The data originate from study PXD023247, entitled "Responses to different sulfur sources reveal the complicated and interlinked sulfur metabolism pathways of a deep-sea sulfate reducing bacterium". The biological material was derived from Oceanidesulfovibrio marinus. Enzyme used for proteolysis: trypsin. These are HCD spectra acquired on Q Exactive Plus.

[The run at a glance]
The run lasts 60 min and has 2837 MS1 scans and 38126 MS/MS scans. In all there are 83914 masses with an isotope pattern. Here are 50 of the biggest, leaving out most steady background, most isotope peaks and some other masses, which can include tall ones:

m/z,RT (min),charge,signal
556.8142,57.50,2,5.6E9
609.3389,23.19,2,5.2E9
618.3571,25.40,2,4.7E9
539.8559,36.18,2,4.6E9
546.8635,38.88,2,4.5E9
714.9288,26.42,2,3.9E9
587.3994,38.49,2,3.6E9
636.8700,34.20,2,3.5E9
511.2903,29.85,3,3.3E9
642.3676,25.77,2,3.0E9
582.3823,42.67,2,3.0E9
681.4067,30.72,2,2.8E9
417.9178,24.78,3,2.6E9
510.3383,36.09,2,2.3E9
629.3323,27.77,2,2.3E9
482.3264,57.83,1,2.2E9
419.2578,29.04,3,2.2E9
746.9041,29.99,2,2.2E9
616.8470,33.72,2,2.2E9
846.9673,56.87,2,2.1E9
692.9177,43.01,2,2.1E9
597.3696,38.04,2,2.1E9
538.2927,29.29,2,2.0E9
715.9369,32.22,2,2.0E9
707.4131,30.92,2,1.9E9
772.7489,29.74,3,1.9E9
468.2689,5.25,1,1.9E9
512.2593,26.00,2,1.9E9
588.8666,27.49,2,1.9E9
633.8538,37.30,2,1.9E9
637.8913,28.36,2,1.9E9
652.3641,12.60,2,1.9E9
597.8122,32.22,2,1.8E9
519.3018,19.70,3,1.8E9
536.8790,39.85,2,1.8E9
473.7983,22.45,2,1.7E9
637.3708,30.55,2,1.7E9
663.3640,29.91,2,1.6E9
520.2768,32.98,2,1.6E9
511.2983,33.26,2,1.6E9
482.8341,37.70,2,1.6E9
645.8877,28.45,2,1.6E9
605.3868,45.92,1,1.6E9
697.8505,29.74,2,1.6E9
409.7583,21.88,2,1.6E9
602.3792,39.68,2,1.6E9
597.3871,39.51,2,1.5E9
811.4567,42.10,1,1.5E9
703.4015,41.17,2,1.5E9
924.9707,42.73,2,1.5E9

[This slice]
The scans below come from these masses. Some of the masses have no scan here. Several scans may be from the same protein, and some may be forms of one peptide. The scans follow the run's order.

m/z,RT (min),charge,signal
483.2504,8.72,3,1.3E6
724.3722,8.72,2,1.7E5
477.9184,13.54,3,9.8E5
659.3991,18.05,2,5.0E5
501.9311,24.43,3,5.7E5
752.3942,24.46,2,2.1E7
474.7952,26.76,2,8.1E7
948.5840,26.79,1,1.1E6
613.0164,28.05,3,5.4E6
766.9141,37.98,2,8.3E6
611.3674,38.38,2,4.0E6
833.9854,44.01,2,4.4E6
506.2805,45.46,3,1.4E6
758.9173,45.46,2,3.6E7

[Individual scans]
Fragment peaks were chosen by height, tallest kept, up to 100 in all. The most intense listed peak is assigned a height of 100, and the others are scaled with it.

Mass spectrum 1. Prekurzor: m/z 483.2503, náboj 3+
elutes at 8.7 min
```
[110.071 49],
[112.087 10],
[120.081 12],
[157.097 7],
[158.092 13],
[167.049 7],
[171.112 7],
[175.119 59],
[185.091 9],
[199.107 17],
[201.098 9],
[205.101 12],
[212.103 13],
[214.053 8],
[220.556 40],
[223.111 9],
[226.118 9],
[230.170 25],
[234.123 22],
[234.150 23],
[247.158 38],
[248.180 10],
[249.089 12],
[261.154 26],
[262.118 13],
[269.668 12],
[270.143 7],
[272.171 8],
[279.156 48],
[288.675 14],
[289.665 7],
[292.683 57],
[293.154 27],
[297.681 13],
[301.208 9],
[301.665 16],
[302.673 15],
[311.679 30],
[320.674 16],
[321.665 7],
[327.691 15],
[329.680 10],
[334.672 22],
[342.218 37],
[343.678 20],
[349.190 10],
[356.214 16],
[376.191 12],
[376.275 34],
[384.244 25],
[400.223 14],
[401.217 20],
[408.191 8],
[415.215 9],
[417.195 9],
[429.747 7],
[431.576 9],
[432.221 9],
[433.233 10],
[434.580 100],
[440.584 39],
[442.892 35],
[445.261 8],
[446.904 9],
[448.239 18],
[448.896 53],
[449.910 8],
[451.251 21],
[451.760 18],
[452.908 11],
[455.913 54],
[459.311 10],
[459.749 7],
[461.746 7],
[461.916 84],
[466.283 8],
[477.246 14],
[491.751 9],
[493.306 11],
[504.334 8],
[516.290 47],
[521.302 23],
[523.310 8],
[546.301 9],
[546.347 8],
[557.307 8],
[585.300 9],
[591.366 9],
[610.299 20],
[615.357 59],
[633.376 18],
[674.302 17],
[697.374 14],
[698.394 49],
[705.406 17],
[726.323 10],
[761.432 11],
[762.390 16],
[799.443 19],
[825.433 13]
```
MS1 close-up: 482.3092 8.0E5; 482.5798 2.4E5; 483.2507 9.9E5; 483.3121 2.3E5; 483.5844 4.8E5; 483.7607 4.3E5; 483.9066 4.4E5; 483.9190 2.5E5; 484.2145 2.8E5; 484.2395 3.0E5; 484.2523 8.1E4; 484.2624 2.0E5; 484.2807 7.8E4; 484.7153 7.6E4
Sequence: (tmt)-AM(ox)HTM(ox)VNNLR
Assignment confidence: 99%
Labelled peaks: 110.071 immonium H; 112.087 immonium R-NH3; 158.092 y1-NH3; 175.119 y1; 230.170 intact tag; 293.154 b3^2+; 301.208 b1; 334.672 b4-H2O^2+; 343.678 b4^2+; 384.244 b2-CH4SO; 400.223 y7-CH4SO^2+; 408.191 b5-H2O^2+; 417.195 b5^2+; 432.221 y7^2+; 448.239 b2; 461.916 prec-CH4SO^3+; 477.246 prec-H2O^3+; 491.751 y8-H2O^2+; 516.290 y4; 521.302 b3-CH4SO; 557.307 a3; 585.300 b3; 615.357 y5; 698.394 y6-CH4SO; 762.390 y6; 799.443 y7-CH4SO

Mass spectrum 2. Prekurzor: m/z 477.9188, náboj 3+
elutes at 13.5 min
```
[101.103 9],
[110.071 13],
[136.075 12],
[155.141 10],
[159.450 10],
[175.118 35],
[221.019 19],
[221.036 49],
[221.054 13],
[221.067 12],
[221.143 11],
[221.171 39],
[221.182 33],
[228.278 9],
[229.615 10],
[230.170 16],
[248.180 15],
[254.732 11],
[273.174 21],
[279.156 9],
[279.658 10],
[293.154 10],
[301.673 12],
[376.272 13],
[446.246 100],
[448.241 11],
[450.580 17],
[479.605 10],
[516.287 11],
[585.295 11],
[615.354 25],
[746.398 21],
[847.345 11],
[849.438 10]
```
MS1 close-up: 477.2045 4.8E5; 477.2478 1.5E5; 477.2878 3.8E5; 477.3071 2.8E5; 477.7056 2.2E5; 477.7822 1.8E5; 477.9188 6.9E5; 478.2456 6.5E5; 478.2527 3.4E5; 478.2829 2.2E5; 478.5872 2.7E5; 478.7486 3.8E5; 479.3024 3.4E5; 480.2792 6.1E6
Relative to scan 1, this peptide measures about 15.99 Da lighter. Recurring here: scan 1's b2, b3, b3^2+, y1, y4 and y5. Shifted by that mass: that scan's y6 to 746.398.
Sequence: (tmt)-AM(ox)HTMVNNLR
Assignment confidence: 99%
Labelled peaks: 110.071 immonium H; 175.118 y1; 230.170 intact tag; 293.154 b3^2+; 448.241 b2; 516.287 y4; 585.295 b3; 615.354 y5; 746.398 y6

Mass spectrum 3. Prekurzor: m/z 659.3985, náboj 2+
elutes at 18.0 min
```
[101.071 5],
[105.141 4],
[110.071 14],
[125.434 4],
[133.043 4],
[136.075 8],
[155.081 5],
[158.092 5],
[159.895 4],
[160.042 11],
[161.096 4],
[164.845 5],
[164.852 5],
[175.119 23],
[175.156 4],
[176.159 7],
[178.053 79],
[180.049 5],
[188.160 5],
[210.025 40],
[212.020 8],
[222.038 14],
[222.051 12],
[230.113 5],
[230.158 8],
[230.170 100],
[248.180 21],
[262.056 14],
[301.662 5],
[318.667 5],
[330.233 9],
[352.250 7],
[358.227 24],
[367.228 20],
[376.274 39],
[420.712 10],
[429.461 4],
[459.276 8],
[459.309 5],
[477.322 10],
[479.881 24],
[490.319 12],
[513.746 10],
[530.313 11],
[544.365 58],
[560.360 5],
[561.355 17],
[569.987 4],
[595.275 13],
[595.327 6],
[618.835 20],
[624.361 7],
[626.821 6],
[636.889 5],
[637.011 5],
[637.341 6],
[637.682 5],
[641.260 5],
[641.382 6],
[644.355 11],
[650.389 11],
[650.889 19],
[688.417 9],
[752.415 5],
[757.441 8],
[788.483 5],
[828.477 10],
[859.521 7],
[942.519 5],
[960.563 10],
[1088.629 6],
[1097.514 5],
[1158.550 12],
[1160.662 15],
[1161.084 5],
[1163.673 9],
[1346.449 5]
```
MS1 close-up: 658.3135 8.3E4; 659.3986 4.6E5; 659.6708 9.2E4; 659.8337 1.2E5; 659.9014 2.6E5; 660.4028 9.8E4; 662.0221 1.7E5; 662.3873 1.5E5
Sequence: (tmt)-QTANLANK(tmt)
Assignment confidence: 99%
Labelled peaks: 101.071 immonium Q; 230.170 intact tag; 330.233 a1; 358.227 b1; 376.274 y1; 459.276 b2; 490.319 y2; 530.313 b3; 561.355 y3; 644.355 b4; 650.389 prec-H2O^2+; 650.889 prec-NH3^2+; 757.441 b5; 788.483 y5; 828.477 b6; 859.521 y6; 942.519 b7; 960.563 y7

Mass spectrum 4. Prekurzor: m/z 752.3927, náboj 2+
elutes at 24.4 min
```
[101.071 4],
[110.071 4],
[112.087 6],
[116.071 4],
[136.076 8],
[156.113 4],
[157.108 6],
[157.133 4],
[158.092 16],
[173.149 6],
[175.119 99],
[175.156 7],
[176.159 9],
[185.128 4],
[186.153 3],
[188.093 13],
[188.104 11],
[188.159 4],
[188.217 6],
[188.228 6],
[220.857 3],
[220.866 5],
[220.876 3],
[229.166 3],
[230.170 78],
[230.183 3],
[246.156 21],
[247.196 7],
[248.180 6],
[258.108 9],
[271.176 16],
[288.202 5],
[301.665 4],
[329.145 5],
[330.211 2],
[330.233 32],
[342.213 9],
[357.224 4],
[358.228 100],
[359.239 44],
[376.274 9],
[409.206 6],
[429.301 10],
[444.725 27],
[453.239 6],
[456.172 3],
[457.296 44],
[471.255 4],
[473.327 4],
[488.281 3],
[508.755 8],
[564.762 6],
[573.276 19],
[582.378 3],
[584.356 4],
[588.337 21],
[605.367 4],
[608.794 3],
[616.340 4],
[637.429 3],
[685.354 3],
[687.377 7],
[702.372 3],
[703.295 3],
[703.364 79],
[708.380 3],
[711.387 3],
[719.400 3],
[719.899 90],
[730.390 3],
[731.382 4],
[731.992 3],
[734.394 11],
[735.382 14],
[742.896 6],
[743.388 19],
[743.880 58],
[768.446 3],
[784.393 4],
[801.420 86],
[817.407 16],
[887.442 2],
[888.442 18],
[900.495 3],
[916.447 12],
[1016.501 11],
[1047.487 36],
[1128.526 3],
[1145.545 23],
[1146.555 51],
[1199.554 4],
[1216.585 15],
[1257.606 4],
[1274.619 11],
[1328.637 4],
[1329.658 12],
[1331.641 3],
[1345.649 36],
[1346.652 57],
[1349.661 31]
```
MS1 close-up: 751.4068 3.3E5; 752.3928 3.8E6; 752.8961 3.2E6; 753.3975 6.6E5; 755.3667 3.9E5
Sequence: (tmt)-QVMDNAQEALR
Assignment confidence: 99%
Labelled peaks: 101.071 immonium Q; 112.087 immonium R-NH3; 157.108 y1-H2O; 157.133 internal AL-CO; 158.092 y1-NH3; 175.119 y1; 185.128 internal AL; 230.170 intact tag; 258.108 internal QE; 271.176 y2-NH3; 288.202 y2; 329.145 internal AQE; 330.233 a1; 342.213 y3-NH3; 358.228 b1; 359.239 y3; 429.301 a2; 457.296 b2; 471.255 y4-NH3; 488.281 y4; 588.337 b3; 616.340 y5; 685.354 b4-H2O; 687.377 y6; 703.364 b4; 743.388 prec-H2O^2+; 743.880 prec-NH3^2+; 784.393 y7-NH3; 801.420 y7; 817.407 b5; 888.442 b6; 916.447 y8; 1016.501 b7; 1047.487 y9; 1128.526 b8-NH3; 1145.545 b8; 1146.555 y10; 1199.554 b9-NH3; 1216.585 b9; 1329.658 b10

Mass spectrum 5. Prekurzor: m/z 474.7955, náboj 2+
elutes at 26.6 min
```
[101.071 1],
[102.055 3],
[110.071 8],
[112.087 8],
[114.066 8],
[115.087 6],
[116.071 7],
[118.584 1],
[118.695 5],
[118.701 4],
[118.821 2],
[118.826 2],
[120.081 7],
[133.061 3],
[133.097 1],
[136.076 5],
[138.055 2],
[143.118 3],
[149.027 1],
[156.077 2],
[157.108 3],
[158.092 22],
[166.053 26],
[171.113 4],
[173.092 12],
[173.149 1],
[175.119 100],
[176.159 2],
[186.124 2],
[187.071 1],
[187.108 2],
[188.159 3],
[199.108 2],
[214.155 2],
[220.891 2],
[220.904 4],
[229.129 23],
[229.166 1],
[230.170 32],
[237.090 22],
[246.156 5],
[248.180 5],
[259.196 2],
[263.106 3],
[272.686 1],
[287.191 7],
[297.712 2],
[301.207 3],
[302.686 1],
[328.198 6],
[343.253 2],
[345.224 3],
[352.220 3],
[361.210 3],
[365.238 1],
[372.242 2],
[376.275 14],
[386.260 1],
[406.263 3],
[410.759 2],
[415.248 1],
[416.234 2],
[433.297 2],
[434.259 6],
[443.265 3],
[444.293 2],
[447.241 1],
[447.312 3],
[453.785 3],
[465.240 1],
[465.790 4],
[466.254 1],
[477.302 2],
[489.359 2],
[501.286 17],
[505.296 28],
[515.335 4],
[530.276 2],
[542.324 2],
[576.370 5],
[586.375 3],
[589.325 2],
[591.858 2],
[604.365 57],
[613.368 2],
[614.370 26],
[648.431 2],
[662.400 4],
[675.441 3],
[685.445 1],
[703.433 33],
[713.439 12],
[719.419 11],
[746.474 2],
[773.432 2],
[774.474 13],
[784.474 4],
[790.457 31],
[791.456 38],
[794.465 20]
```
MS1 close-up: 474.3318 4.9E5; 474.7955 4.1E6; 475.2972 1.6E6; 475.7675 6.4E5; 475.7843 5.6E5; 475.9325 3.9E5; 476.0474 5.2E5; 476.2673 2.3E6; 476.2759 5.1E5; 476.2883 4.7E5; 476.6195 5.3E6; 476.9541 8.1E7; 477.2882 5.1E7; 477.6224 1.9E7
Sequence: (tmt)-GFAVVAR
Assignment confidence: 99%
Labelled peaks: 112.087 immonium R-NH3; 120.081 immonium F; 143.118 internal AV-CO; 157.108 y1-H2O; 158.092 y1-NH3; 171.113 internal AV; 175.119 y1; 229.129 y2-NH3; 230.170 intact tag; 246.156 y2; 259.196 a1; 287.191 b1; 328.198 y3-NH3; 345.224 y3; 406.263 a2; 434.259 b2; 444.293 y4; 465.790 prec-H2O^2+; 477.302 a3; 505.296 b3; 515.335 y5; 576.370 a4; 604.365 b4; 662.400 y6; 675.441 a5; 703.433 b5; 746.474 a6; 774.474 b6

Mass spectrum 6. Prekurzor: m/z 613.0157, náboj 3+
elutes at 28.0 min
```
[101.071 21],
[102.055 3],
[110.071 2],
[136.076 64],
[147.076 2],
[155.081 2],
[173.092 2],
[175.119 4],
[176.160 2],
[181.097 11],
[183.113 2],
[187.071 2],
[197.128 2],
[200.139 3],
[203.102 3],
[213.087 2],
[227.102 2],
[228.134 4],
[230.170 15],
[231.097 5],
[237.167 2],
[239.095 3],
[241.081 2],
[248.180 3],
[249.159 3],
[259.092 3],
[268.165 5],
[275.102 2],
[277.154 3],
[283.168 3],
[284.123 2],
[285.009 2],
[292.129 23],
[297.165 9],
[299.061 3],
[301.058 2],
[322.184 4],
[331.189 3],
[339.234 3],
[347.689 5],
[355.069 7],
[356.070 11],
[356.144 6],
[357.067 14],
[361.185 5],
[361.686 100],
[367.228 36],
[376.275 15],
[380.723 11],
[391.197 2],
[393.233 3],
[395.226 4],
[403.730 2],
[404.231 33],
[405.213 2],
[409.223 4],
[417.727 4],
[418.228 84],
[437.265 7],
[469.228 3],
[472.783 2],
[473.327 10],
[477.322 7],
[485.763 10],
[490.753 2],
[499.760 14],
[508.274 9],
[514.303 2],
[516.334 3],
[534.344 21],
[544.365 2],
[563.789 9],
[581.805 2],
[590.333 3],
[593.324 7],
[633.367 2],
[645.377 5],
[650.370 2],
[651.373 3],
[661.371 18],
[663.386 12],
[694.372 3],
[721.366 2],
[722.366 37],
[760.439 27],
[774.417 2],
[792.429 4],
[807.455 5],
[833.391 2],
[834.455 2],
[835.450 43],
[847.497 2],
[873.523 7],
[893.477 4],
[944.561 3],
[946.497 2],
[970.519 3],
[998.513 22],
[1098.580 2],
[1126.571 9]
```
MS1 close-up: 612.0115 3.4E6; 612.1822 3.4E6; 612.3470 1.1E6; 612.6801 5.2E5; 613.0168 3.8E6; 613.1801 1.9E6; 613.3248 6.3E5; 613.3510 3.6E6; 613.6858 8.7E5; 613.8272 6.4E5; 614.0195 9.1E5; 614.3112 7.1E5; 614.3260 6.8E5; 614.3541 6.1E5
Sequence: (tmt)-ATSTAVLATEEGTK(tmt)
Assignment confidence: 90%
Labelled peaks: 102.055 immonium E; 230.170 intact tag; 376.275 y1; 477.322 y2; 516.334 y3-H2O; 534.344 y3; 590.333 b4; 645.377 y4-H2O; 661.371 b5; 663.386 y4; 760.439 b6; 774.417 y5-H2O; 792.429 y5; 873.523 b7; 893.477 y6; 944.561 b8; 946.497 y7-H2O

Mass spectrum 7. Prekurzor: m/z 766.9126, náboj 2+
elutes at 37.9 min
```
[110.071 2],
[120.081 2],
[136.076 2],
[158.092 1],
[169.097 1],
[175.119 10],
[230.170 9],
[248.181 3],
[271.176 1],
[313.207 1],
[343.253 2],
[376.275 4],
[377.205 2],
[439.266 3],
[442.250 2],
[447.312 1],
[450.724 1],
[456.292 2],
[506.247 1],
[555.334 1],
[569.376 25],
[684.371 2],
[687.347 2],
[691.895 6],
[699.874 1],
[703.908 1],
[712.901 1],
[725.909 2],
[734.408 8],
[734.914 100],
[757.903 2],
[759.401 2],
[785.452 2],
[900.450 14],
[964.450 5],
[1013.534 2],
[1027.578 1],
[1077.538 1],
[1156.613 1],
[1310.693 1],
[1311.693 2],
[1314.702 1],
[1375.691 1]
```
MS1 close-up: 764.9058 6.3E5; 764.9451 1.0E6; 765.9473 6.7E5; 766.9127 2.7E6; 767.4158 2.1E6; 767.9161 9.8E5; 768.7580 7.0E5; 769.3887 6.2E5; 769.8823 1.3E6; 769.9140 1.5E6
Sequence: (tmt)-M(ox)ELETDLPALR
Assignment confidence: 99%
Labelled peaks: 158.092 y1-NH3; 175.119 y1; 230.170 intact tag; 271.176 y2-NH3; 377.205 b1; 439.266 y4-NH3; 442.250 b2-CH4SO; 456.292 y4; 506.247 b2; 555.334 b3-CH4SO; 569.376 y5; 684.371 b4-CH4SO; 734.914 prec-CH4SO^2+; 757.903 prec-H2O^2+; 785.452 y7; 900.450 b6-CH4SO; 964.450 b6; 1013.534 b7-CH4SO; 1027.578 y9; 1077.538 b7; 1156.613 y10

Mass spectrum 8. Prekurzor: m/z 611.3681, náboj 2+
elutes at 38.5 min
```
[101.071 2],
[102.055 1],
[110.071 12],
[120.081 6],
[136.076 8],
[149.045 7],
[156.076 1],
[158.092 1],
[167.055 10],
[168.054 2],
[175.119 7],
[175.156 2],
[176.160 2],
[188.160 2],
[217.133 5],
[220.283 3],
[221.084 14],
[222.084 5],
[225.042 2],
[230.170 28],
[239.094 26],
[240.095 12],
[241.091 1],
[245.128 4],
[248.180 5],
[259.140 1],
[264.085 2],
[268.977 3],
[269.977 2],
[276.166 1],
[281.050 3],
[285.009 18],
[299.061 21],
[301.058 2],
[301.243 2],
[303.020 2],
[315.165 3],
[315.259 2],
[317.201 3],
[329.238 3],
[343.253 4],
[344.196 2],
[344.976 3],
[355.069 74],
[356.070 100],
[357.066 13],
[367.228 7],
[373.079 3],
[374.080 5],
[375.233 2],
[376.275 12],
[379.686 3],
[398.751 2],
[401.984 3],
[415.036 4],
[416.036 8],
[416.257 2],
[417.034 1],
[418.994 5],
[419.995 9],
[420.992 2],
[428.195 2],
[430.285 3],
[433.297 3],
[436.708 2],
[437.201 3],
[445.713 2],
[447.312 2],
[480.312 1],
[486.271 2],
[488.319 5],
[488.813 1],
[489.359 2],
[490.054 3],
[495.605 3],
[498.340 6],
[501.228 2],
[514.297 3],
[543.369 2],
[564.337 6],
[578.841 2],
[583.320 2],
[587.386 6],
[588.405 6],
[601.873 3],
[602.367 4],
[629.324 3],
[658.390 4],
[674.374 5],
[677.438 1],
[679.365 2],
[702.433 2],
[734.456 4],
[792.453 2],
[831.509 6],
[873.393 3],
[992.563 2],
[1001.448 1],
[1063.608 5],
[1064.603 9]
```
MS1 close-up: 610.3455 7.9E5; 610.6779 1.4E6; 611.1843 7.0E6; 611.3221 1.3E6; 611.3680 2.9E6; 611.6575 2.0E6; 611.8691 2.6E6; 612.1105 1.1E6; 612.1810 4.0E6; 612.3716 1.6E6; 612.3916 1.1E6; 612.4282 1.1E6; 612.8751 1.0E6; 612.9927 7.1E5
Sequence: no reliable match

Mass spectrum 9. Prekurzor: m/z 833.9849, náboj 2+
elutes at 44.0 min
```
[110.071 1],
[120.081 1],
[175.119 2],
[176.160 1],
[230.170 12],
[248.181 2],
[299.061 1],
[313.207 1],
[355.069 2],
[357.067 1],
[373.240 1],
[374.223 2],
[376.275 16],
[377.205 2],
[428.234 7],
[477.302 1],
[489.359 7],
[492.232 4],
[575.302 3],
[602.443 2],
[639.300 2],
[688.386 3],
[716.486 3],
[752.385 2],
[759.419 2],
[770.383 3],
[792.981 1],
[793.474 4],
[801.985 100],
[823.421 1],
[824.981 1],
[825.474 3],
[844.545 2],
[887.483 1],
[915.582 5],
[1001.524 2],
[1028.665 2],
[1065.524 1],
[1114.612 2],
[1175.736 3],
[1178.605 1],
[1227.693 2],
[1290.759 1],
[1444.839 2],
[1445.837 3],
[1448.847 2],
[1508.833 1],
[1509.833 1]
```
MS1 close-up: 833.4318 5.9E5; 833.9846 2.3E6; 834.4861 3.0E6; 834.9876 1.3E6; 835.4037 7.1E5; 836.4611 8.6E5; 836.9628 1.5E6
Sequence: (tmt)-M(ox)DFIAQNIIK(tmt)
Assignment confidence: 99%
Labelled peaks: 120.081 immonium F; 230.170 intact tag; 376.275 y1; 377.205 b1; 428.234 b2-CH4SO; 489.359 y2; 492.232 b2; 575.302 b3-CH4SO; 602.443 y3; 639.300 b3; 688.386 b4-CH4SO; 716.486 y4; 752.385 b4; 759.419 b5-CH4SO; 801.985 prec-CH4SO^2+; 823.421 b5; 824.981 prec-H2O^2+; 825.474 prec-NH3^2+; 844.545 y5; 887.483 b6-CH4SO; 915.582 y6; 1001.524 b7-CH4SO; 1028.665 y7; 1065.524 b7; 1114.612 b8-CH4SO; 1175.736 y8; 1178.605 b8; 1227.693 b9-CH4SO; 1290.759 y9

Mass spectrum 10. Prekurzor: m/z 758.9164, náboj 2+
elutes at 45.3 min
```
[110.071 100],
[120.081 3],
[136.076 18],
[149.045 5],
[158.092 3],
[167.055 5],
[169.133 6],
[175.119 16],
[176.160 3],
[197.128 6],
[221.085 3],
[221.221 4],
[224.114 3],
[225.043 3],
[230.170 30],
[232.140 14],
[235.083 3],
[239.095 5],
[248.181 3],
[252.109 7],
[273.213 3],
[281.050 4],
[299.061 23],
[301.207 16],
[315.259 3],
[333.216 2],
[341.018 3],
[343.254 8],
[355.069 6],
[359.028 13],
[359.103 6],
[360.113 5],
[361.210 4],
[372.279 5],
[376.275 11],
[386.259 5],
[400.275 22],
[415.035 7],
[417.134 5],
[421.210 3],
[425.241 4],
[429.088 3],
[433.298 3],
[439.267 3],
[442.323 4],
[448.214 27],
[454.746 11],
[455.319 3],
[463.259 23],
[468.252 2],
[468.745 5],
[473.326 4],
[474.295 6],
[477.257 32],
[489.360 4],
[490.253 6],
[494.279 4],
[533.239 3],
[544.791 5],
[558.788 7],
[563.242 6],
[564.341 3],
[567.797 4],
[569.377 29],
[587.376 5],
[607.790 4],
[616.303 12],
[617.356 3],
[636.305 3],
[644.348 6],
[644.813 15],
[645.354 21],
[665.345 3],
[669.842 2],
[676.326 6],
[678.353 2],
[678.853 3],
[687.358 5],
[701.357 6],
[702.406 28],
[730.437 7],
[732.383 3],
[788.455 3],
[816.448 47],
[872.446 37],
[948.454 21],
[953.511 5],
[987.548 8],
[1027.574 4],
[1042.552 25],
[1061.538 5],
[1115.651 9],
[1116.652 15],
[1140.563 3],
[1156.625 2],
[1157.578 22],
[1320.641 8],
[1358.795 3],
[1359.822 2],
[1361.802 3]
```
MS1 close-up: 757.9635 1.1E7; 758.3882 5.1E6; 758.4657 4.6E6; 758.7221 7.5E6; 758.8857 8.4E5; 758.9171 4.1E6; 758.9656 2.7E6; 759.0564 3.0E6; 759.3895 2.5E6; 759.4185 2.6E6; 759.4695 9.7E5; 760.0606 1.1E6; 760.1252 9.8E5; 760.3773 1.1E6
Compared with scan 7, this peptide measures about 15.99 Da lighter. Recurring here: scan 7's y1, y5, y9 and y10. Shifted by that mass: that scan's b1 to 361.210, b2 to 490.253, b6 to 948.454, b7 to 1061.538.
Sequence: (tmt)-MELETDLPALR
Assignment confidence: 90%
Labelled peaks: 158.092 y1-NH3; 175.119 y1; 230.170 intact tag; 333.216 a1; 361.210 b1; 439.267 y4-NH3; 490.253 b2; 569.377 y5; 732.383 b4; 948.454 b6; 1027.574 y9; 1061.538 b7; 1156.625 y10

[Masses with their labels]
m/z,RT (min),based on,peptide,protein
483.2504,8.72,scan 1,(tmt)-AM(ox)HTM(ox)VNNLR,HAMP domain-containing protein (A0ABX6NFK4)
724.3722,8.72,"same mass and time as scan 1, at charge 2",(tmt)-AM(ox)HTM(ox)VNNLR,HAMP domain-containing protein (A0ABX6NFK4)
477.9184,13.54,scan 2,(tmt)-AM(ox)HTMVNNLR,HAMP domain-containing protein (A0ABX6NFK4)
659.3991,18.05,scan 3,(tmt)-QTANLANK(tmt),HAMP domain-containing protein (A0ABX6NFK4)
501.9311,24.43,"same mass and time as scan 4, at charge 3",(tmt)-QVMDNAQEALR,HAMP domain-containing protein (A0ABX6NFK4)
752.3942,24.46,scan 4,(tmt)-QVMDNAQEALR,HAMP domain-containing protein (A0ABX6NFK4)
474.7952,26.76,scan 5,(tmt)-GFAVVAR,HAMP domain-containing protein (A0ABX6NFK4)
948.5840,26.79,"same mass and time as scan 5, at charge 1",(tmt)-GFAVVAR,HAMP domain-containing protein (A0ABX6NFK4)
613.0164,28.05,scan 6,(tmt)-ATSTAVLATEEGTK(tmt),HAMP domain-containing protein (A0ABX6NFK4)
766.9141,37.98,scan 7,(tmt)-M(ox)ELETDLPALR,HAMP domain-containing protein (A0ABX6NFK4)
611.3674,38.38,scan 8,no label,-
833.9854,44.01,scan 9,(tmt)-M(ox)DFIAQNIIK(tmt),HAMP domain-containing protein (A0ABX6NFK4)
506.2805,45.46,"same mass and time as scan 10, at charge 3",(tmt)-MELETDLPALR,HAMP domain-containing protein (A0ABX6NFK4)
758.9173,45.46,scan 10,(tmt)-MELETDLPALR,HAMP domain-containing protein (A0ABX6NFK4)

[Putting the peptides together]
- Scans 1, 2, 3, 4, 5, 6, 7, 9 and 10: 7 peptides of HAMP domain-containing protein (E8L03_09115, A0ABX6NFK4). These scans cover residues 101-111, 292-301, 351-358, 362-372, 395-404, 446-452 and 478-491 of its 582 residues.